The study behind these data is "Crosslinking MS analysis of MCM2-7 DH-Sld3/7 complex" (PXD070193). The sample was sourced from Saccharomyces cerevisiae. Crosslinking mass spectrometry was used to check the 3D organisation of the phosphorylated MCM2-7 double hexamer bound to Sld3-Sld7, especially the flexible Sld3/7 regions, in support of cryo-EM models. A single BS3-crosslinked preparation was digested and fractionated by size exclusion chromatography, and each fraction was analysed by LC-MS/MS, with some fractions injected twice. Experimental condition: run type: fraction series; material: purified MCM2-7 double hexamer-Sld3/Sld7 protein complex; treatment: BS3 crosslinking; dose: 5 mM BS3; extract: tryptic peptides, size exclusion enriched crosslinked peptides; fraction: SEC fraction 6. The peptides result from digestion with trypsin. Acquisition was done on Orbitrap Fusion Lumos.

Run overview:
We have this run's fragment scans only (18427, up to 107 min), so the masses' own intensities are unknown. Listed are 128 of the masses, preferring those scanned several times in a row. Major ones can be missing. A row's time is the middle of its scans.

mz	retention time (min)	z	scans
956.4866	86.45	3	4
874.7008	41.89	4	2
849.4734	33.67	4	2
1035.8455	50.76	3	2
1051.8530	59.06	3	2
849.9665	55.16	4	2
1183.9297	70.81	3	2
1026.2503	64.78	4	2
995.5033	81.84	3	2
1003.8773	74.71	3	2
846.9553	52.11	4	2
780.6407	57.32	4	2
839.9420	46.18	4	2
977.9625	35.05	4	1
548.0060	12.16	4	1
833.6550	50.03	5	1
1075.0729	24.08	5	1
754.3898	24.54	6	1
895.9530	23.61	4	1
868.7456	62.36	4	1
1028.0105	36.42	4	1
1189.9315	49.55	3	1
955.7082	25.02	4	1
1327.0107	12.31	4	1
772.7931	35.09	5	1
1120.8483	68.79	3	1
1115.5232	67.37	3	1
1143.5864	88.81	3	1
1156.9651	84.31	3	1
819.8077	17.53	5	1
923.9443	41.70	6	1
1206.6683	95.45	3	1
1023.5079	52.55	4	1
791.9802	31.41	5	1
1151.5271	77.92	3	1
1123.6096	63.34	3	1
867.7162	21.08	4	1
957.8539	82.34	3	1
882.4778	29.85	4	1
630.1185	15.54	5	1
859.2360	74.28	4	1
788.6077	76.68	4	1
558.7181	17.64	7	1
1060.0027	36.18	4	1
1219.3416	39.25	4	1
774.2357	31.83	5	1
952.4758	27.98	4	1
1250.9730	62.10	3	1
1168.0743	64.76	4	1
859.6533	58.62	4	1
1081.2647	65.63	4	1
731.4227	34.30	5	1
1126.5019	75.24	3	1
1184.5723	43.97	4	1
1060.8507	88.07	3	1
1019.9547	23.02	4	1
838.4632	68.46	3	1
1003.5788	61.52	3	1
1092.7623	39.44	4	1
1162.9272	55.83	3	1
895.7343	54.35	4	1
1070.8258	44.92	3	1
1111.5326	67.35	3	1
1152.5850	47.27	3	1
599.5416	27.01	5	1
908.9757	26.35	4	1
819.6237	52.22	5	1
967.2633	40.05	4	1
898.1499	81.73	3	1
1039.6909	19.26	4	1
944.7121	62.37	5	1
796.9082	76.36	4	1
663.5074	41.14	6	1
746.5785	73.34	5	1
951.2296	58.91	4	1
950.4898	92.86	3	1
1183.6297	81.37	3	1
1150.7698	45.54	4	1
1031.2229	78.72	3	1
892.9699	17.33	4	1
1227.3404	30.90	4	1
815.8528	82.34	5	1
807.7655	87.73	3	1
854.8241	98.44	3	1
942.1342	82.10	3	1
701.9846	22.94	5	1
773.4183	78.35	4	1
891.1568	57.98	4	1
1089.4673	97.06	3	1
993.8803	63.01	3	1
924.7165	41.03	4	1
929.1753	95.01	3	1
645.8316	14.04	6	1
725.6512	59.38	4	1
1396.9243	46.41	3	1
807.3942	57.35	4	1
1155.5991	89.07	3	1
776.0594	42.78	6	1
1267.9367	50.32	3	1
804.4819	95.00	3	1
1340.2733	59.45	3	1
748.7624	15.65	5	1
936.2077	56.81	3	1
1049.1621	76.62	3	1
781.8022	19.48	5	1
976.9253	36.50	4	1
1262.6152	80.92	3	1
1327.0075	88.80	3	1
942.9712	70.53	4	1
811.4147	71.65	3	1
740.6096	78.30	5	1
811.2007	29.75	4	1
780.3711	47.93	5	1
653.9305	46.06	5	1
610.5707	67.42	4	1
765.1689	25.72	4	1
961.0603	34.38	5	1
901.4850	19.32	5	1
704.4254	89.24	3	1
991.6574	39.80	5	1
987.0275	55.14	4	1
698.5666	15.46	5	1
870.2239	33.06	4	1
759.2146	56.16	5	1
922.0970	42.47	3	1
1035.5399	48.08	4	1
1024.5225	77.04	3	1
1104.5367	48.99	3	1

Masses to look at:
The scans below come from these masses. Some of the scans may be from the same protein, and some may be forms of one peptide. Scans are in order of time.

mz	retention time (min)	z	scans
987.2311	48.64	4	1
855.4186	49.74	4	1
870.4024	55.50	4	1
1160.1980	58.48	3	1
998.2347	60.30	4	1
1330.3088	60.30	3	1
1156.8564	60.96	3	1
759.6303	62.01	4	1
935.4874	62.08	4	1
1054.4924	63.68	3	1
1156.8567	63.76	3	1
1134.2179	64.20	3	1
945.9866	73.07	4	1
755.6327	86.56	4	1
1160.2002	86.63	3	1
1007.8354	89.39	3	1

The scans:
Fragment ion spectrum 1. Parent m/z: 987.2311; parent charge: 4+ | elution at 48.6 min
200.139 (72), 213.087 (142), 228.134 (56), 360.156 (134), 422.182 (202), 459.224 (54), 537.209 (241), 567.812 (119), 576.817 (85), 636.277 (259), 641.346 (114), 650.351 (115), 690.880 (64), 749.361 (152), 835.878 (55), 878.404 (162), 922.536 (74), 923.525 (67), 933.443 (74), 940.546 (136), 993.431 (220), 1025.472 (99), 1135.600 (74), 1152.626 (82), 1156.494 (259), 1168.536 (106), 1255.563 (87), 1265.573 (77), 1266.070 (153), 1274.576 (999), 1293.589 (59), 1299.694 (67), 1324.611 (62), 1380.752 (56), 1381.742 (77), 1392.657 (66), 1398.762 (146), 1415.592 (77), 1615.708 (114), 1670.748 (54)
Possible sequences: {"QVIKLQETPDFVPDGQTPHSISLC[+57.0215]VYDELVDSC[+57.0215]R": "99%"}
Labelled peaks: 200.139 a2, 213.087 int. PD, 228.134 b2, 360.156 int. PDF, 422.182 y3, 459.224 int. PDFV, 537.209 y4, 567.812 b10-H2O++, 576.817 b10++, 636.277 y5, 641.346 b11-H2O++, 650.351 b11++, 690.880 b12-H2O++, 749.361 y6, 878.404 y7, 922.536 b8-H2O, 923.525 b8-NH3, 940.546 b8, 993.431 y8, 1025.472 y17++, 1135.600 b10-NH3, 1152.626 b10, 1156.494 y9, 1168.536 y20++, 1255.563 y10, 1265.573 y22-H2O++, 1266.070 y22-NH3++, 1274.576 y22++, 1299.694 b11, 1380.752 b12-H2O, 1381.742 b12-NH3, 1398.762 b12, 1415.592 y11, 1615.708 y13

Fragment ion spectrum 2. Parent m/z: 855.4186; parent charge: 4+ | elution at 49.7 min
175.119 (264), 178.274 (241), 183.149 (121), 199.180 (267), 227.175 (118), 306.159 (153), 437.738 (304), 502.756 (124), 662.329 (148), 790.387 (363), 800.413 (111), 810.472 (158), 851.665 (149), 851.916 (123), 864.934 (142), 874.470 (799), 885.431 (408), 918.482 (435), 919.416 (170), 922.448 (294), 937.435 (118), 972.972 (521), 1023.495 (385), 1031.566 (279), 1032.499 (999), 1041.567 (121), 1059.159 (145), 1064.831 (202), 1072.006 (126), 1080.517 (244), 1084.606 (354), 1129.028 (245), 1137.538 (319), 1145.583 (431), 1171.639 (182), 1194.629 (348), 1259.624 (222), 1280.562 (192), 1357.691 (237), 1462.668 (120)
Possible sequences: {"ILDEREEFINNTTDEELYYIKQLNEMR": "99%"}
Labelled peaks: 175.119 y1, 199.180 a2, 227.175 b2, 306.159 y2, 662.329 y5, 790.387 y6, 800.413 y12++, 864.934 y13++, 885.431 b7, 918.482 y7, 922.448 y14++, 972.972 y15++, 1023.495 y16++, 1031.566 y8, 1032.499 b8, 1064.831 y25+++, 1072.006 y17-NH3++, 1080.517 y17++, 1129.028 y18-NH3++, 1137.538 y18++, 1145.583 b9, 1194.629 y9, 1259.624 b10, 1357.691 y10

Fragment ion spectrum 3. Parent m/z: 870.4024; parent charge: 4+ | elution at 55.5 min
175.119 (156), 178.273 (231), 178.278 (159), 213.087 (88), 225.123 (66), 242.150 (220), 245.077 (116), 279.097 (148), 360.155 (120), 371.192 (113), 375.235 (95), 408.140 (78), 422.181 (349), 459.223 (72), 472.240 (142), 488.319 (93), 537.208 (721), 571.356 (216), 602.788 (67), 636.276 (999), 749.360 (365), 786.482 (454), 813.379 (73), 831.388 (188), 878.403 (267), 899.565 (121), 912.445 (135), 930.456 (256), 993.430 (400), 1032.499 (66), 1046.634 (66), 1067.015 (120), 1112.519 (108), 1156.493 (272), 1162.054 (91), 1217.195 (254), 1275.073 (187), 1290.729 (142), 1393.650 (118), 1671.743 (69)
Relative to scan 1, the neutral mass is about 467.31 Da lighter. The peaks in common include scan 1's y3, y4, y5, y6, y7, y8 and y9.
Possible sequences: {"LQETPDFVPDGQ[+0.9840]TPHSISLC[+57.0215]VYDELVDSC[+57.0215]R": "80%", "LQETPDFVPDGQTPHSISLC[+57.0215]VYDELVDSC[+57.0215]R via the M+1 peak": "5%"}
The 1 Da shift has two readings: isotope or deamidation.
Labelled peaks for the first candidate: 175.119 y1, 213.087 int. PD, 225.123 b2-NH3, 242.150 b2, 245.077 int. DE, 279.097 int. YD, 360.155 int. PDF, 371.192 b3, 408.140 int. YDE, 422.181 y3, 459.223 int. PDFV, 472.240 b4, 537.208 y4, 636.276 y5, 749.360 y6, 813.379 b7-H2O, 831.388 b7, 878.403 y7, 912.445 b8-H2O, 930.456 b8, 993.430 y8, 1032.499 b19++, 1112.519 b20++, 1156.493 y9, 1162.054 b21++, 1275.073 y22++

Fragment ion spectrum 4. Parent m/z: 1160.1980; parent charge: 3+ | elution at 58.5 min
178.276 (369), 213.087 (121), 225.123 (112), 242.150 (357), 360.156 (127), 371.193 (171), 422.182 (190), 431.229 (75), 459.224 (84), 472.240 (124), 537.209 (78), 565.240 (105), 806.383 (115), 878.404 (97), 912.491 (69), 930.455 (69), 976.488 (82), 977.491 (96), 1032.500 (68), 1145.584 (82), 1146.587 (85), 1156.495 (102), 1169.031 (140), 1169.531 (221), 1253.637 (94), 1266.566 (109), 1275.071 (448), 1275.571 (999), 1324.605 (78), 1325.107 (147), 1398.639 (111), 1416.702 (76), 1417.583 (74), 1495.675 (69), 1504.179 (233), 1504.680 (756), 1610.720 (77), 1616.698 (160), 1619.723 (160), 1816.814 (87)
Possible sequences: none found

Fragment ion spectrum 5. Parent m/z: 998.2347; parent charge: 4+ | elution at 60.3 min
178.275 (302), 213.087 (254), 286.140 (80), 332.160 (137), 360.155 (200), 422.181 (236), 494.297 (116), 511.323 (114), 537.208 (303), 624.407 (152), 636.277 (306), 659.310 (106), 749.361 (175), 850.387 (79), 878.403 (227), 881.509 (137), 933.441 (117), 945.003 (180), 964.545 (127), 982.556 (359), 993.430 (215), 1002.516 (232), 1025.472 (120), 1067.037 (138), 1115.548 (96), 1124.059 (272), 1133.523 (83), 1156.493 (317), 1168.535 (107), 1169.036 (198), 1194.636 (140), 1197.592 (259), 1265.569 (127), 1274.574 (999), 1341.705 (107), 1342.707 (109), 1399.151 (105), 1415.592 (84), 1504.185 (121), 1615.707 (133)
Possible sequences: {"[+42.0106]-QVIKLQETPDFVPDGQTPHSISLC[+57.0215]VYDELVDSC[+57.0215]R via the M+2 peak": "95%"}
Labelled peaks: 213.087 int. PD, 360.155 int. PDF, 422.181 y3, 494.297 b4-NH3, 511.323 b4, 537.208 y4, 624.407 b5, 636.277 y5, 749.361 y6, 878.403 y7, 881.509 b7, 964.545 b8-H2O, 982.556 b8, 993.430 y8, 1025.472 y17++, 1156.493 y9, 1168.535 y20++, 1169.036 y20++ isotope, 1194.636 b10, 1265.569 y22-H2O++, 1274.574 y22++, 1341.705 b11, 1342.707 b11 isotope, 1415.592 y11, 1615.707 y13

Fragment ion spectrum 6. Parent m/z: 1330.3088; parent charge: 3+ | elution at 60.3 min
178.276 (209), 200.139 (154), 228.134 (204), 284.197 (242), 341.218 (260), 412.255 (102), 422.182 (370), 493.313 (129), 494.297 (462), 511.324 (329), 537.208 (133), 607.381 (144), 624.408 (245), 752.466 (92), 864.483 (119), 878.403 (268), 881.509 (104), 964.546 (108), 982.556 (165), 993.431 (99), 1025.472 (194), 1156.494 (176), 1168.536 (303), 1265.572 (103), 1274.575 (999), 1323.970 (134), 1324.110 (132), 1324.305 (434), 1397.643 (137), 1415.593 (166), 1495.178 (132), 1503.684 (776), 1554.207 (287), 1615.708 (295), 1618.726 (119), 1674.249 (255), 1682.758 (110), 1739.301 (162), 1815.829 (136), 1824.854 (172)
Possible sequences: {"QVIK[+42.0106]LQETPDFVPDGQTPHSISLC[+57.0215]VYDELVDSC[+57.0215]R via the M+1 peak": "99%"}
Labelled peaks: 200.139 a2, 228.134 b2, 284.197 int. IK[+42.0106], 341.218 b3, 412.255 int. K[+42.0106]LQ, 422.182 y3, 493.313 b4-H2O, 494.297 b4-NH3, 511.324 b4, 537.208 y4, 607.381 b5-NH3, 624.408 b5, 752.466 b6, 864.483 b7-NH3, 878.403 y7, 881.509 b7, 964.546 b8-H2O, 982.556 b8, 993.431 y8, 1025.472 y17++, 1156.494 y9, 1168.536 y20++, 1265.572 y22-H2O++, 1274.575 y22++, 1323.970 prec-H2O+++, 1324.110 y23++, 1324.305 prec-NH3+++, 1397.643 y24++, 1415.593 y11, 1495.178 y26-NH3++, 1503.684 y26++, 1554.207 y27++, 1615.708 y13, 1618.726 y28++, 1674.249 y29-NH3++, 1682.758 y29++, 1739.301 y30++, 1815.829 y15

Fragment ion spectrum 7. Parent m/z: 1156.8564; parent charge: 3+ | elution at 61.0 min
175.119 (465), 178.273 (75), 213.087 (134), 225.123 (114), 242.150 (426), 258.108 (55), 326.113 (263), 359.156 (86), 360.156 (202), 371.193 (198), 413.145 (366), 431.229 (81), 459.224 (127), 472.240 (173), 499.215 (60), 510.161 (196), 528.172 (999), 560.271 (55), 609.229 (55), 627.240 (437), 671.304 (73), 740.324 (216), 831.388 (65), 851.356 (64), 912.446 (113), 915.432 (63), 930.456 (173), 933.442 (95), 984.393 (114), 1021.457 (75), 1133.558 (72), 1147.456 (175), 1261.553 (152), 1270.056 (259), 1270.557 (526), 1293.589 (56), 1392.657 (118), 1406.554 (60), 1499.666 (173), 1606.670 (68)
Possible sequences: {"LQETPDFVPDGQTPHSISLC[+57.0215]VYDELVDSC[+47.9847]R": "90%"}
Labelled peaks: 175.119 y1, 213.087 int. PD, 225.123 b2-NH3, 242.150 b2, 258.108 int. QE, 326.113 y2, 359.156 int. QET, 360.156 int. PDF, 371.193 b3, 413.145 y3, 459.224 int. PDFV, 472.240 b4, 499.215 int. PDGQT, 510.161 y4-H2O, 528.172 y4, 609.229 y5-H2O, 627.240 y5, 671.304 int. PDFVPD, 740.324 y6, 831.388 b7, 851.356 y7-H2O, 912.446 b8-H2O, 930.456 b8, 984.393 y8, 1147.456 y9, 1261.553 y22-NH3++, 1270.056 y22++, 1270.557 y22++ isotope, 1406.554 y11, 1606.670 y13

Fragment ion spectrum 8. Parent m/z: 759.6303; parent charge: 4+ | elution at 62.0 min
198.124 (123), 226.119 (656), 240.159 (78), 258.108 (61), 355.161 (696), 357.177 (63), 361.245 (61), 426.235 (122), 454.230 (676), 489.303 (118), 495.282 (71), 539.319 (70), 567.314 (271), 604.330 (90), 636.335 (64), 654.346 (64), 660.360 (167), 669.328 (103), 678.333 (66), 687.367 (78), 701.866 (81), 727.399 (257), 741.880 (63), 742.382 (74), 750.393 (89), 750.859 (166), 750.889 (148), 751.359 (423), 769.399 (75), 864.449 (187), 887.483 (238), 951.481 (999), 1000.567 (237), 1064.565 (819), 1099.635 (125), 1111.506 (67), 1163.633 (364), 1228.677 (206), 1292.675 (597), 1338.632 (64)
Possible sequences: {"QTEDLYHQLLNYPQEVISIM[+15.9949]DQTIK": "90%"}
Labelled peaks: 198.124 int. PQ-CO, 226.119 int. PQ, 258.108 int. QE, 355.161 int. PQE, 357.177 int. QEV, 361.245 y3, 454.230 int. PQEV, 489.303 y4, 567.314 int. PQEVI, 604.330 y5, 654.346 int. PQEVIS, 669.328 b11-H2O++, 678.333 b11++, 687.367 y6-CH4SO, 701.866 y12-H2O++, 750.393 y13-H2O++, 750.859 b12-H2O++, 750.889 y13-NH3++, 751.359 y6, 864.449 y7, 887.483 y8-CH4SO, 951.481 y8, 1000.567 y9-CH4SO, 1064.565 y9, 1099.635 y10-CH4SO, 1111.506 b9-NH3, 1163.633 y10, 1228.677 y11-CH4SO, 1292.675 y11, 1338.632 b11-NH3

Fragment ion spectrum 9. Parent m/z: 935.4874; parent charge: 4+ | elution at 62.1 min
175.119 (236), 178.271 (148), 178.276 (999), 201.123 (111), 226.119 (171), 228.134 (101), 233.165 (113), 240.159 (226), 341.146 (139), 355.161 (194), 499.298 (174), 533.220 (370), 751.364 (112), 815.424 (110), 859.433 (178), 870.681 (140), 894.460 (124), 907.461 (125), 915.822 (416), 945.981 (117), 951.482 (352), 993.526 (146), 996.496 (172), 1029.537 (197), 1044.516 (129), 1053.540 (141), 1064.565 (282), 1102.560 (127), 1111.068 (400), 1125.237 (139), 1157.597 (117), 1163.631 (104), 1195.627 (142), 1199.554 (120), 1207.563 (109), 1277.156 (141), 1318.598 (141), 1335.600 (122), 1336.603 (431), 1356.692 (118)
Possible sequences: {"NLLAYKQTEDLYHQLLNYPQEVISIM[+15.9949]DQTIK via the M+1 peak": "90%"}
Labelled peaks: 228.134 b2, 355.161 int. PQE, 751.364 y6, 859.433 b14++, 907.461 b15-NH3++, 945.981 y16-NH3++, 951.482 y8, 1029.537 b17++, 1064.565 y9, 1102.560 b18-NH3++, 1111.068 b18++, 1163.631 y10

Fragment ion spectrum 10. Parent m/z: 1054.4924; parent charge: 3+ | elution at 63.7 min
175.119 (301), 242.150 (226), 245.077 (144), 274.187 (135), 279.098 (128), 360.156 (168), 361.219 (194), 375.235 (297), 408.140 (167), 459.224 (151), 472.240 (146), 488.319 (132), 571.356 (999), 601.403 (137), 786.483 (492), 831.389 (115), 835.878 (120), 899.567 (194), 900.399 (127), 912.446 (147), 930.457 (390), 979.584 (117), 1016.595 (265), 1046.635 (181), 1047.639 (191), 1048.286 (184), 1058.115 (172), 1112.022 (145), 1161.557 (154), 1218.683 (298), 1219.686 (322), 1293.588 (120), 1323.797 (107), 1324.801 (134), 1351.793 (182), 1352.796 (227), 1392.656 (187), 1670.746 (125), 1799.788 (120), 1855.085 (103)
Relative to scan 7, the neutral mass is about 307.09 Da lighter. The peaks in common include that scan's b2, b4, b7 and b8.
Possible sequences: {"LQETPDFVPDGQTPHSISLC[+57.0215]VYDELVDS": "60%"}
Labelled peaks: 242.150 b2, 472.240 b4, 831.389 b7, 912.446 b8-H2O, 930.457 b8, 1112.022 b20++, 1161.557 b21++

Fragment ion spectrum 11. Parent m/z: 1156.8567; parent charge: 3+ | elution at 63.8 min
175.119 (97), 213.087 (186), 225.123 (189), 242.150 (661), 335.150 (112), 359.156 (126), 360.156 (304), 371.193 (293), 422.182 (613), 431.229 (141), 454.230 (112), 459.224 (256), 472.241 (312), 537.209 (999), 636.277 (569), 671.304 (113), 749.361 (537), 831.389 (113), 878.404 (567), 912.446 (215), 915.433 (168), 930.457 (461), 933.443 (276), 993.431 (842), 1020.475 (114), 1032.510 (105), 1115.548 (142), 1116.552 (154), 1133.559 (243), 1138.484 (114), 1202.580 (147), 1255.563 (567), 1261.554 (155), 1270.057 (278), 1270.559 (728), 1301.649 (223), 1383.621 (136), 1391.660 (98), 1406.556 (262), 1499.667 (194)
The same precursor as scan 7, but 3 min later. A modification may sit on another residue here, which would move the fragments between the two sites. The peaks in common include scan 7's b2, b3, b4, b7, b8, y1, y11 and y22++.
Possible sequences: {"LQETPDFVPDGQTPHSISLC[+47.9847]VYDELVDSC[+57.0215]R": "90%"}
Labelled peaks: 175.119 y1, 213.087 int. PD, 225.123 b2-NH3, 242.150 b2, 335.150 y2, 359.156 int. QET, 360.156 int. PDF, 371.193 b3, 422.182 y3, 454.230 b4-H2O, 459.224 int. PDFV, 472.241 b4, 537.209 y4, 636.277 y5, 671.304 int. PDFVPD, 749.361 y6, 831.389 b7, 878.404 y7, 912.446 b8-H2O, 930.457 b8, 993.431 y8, 1138.484 y9-H2O, 1255.563 y10, 1261.554 y22-NH3++, 1270.057 y22++, 1270.559 y22++ isotope, 1406.556 y11

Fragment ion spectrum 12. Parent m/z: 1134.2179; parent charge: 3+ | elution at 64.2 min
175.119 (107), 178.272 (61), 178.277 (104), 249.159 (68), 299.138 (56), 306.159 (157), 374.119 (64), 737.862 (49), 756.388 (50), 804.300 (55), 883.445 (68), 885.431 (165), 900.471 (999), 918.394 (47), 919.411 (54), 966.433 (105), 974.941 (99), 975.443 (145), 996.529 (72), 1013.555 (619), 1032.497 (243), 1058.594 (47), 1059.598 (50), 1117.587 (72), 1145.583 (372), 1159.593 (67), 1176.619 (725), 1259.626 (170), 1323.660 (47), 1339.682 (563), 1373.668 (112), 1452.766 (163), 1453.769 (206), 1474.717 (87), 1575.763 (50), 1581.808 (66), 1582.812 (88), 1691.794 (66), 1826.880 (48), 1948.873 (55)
Possible sequences: none found

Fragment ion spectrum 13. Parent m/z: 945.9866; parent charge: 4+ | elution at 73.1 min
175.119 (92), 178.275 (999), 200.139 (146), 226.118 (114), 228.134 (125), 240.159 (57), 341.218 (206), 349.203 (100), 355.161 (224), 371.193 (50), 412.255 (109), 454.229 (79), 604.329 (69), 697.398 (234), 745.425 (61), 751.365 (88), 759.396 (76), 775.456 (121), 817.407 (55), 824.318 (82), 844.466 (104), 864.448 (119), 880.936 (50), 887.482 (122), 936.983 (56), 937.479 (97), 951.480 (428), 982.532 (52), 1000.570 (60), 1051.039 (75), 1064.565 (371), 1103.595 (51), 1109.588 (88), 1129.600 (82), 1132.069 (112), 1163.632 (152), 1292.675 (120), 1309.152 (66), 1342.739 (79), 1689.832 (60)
Possible sequences: {"NLLAYK[+42.0106]QTEDLYHQLLNYPQEVISIM[+15.9949]DQTIK via the M+1 peak": "90%"}
Labelled peaks: 200.139 a2, 226.118 int. PQ, 228.134 b2, 341.218 b3, 355.161 int. PQE, 412.255 b4, 454.229 int. PQEV, 604.329 y5, 745.425 b6, 751.365 y6, 759.396 y13++, 864.448 y7, 887.482 y8-CH4SO, 936.983 b15++, 937.479 b15++ isotope, 951.480 y8, 1000.570 y9-CH4SO, 1064.565 y9, 1132.069 b18++, 1163.632 y10, 1292.675 y11, 1309.152 b21++

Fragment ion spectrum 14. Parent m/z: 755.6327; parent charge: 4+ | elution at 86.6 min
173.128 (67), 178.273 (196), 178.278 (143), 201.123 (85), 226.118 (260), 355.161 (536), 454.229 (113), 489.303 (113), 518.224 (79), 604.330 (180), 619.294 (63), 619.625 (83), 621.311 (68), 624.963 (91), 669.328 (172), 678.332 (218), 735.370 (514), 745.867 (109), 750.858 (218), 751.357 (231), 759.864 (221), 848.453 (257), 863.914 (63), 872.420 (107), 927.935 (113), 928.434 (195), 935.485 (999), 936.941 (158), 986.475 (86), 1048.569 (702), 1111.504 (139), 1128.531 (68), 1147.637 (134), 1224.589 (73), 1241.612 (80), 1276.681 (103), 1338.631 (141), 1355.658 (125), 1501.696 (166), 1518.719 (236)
Against scan 8, the neutral mass is about 15.99 Da lighter. Recurring here: scan 8's b11++, y4 and y5. Moved by the same mass: that scan's y6 to 735.370, y7 to 848.453, y8 to 935.485, y9 to 1048.569, y10 to 1147.637.
Possible sequences: {"QTEDLYHQLLNYPQEVISIMDQTIK": "99%"}
Labelled peaks: 173.128 int. IS-CO, 201.123 int. IS, 226.118 int. PQ, 355.161 int. PQE, 454.229 int. PQEV, 489.303 y4, 518.224 int. YPQE, 604.330 y5, 621.311 b10++, 669.328 b11-H2O++, 678.332 b11++, 735.370 y6, 750.858 b12-H2O++, 751.357 b12-NH3++, 759.864 b12++, 848.453 y7, 863.914 b14-NH3++, 872.420 b14++, 927.935 b15-H2O++, 928.434 b15-NH3++, 935.485 y8, 936.941 b15++, 986.475 b16++, 1048.569 y9, 1111.504 b9-NH3, 1128.531 b9, 1147.637 y10, 1224.589 b10-NH3, 1241.612 b10, 1276.681 y11, 1338.631 b11-NH3, 1355.658 b11, 1501.696 b12-NH3, 1518.719 b12

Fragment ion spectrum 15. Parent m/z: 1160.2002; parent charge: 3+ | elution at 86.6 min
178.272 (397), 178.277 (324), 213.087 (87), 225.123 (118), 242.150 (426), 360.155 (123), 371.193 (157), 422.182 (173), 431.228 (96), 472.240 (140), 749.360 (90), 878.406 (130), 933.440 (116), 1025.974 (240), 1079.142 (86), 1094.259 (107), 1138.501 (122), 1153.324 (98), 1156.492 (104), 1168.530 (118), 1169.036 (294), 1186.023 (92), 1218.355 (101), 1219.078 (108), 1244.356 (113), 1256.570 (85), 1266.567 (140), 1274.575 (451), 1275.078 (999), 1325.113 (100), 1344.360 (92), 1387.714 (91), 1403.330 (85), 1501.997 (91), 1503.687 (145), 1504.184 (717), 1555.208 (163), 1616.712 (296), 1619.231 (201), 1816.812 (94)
Possible sequences: no reliable match

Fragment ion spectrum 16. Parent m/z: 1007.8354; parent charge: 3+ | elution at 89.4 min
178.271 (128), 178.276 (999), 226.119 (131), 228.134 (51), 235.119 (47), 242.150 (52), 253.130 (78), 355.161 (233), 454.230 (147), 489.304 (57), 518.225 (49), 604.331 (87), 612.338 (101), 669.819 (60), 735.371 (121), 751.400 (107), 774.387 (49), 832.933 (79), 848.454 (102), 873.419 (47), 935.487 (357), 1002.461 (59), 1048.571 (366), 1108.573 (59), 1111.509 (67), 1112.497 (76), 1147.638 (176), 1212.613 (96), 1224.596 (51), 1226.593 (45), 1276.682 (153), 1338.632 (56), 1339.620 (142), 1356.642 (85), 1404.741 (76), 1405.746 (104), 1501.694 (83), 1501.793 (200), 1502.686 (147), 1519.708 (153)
Possible sequences: {"QTEDLYHQLLN[+0.9840]YPQEVISIMDQTIK via the M+1 peak": "75%", "Q[+0.9840]TEDLYHQLLNYPQEVISIMDQTIK via the M+1 peak": "15%"}
Labelled peaks for the first candidate: 226.119 int. PQ, 242.150 int. QL, 355.161 int. PQE, 454.230 int. PQEV, 489.304 y4, 518.225 int. YPQE, 604.331 y5, 669.819 b11-H2O++, 735.371 y6, 751.400 y13++, 832.933 y14++, 848.454 y7, 935.487 y8, 1048.571 y9, 1111.509 b9-NH3, 1147.638 y10, 1224.596 b10-NH3, 1276.682 y11, 1338.632 b11-H2O, 1339.620 b11-NH3, 1356.642 b11, 1404.741 y12, 1405.746 y12 isotope, 1501.694 b12-H2O, 1501.793 y13, 1502.686 b12-NH3, 1519.708 b12

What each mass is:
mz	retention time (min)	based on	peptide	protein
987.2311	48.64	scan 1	QVIKLQETPDFVPDGQTPHSISLC[+57.0215]VYDELVDSC[+57.0215]R	MCM4
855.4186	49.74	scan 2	ILDEREEFINNTTDEELYYIKQLNEMR	MCM4
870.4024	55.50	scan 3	LQETPDFVPDGQ[+0.9840]TPHSISLC[+57.0215]VYDELVDSC[+57.0215]R (uncertain)	MCM4
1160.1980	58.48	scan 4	not assigned	-
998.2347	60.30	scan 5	[+42.0106]-QVIKLQETPDFVPDGQTPHSISLC[+57.0215]VYDELVDSC[+57.0215]R via the M+2 peak	MCM4
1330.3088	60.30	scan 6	QVIK[+42.0106]LQETPDFVPDGQTPHSISLC[+57.0215]VYDELVDSC[+57.0215]R via the M+1 peak	MCM4
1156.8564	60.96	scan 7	LQETPDFVPDGQTPHSISLC[+57.0215]VYDELVDSC[+47.9847]R	MCM4
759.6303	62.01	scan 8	QTEDLYHQLLNYPQEVISIM[+15.9949]DQTIK	MCM4
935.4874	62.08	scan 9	NLLAYKQTEDLYHQLLNYPQEVISIM[+15.9949]DQTIK via the M+1 peak	MCM4
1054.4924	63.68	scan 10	LQETPDFVPDGQTPHSISLC[+57.0215]VYDELVDS (uncertain)	MCM4, if the peptide is right
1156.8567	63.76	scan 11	LQETPDFVPDGQTPHSISLC[+47.9847]VYDELVDSC[+57.0215]R	MCM4
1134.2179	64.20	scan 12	not assigned	-
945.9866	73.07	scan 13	NLLAYK[+42.0106]QTEDLYHQLLNYPQEVISIM[+15.9949]DQTIK via the M+1 peak	MCM4
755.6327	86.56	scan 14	QTEDLYHQLLNYPQEVISIMDQTIK	MCM4
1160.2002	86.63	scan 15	not assigned	-
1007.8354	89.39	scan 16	QTEDLYHQLLN[+0.9840]YPQEVISIMDQTIK via the M+1 peak (uncertain)	MCM4

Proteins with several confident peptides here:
- Scans 1, 2, 3, 5, 6, 7, 8, 9, 11, 13, 14 and 16: 5 peptides of DNA replication licensing factor MCM4 (MCM4, P30665). These scans cover residues 208-234, 247-277 and 395-428 of its 933 residues. Scan 10 may belong here too.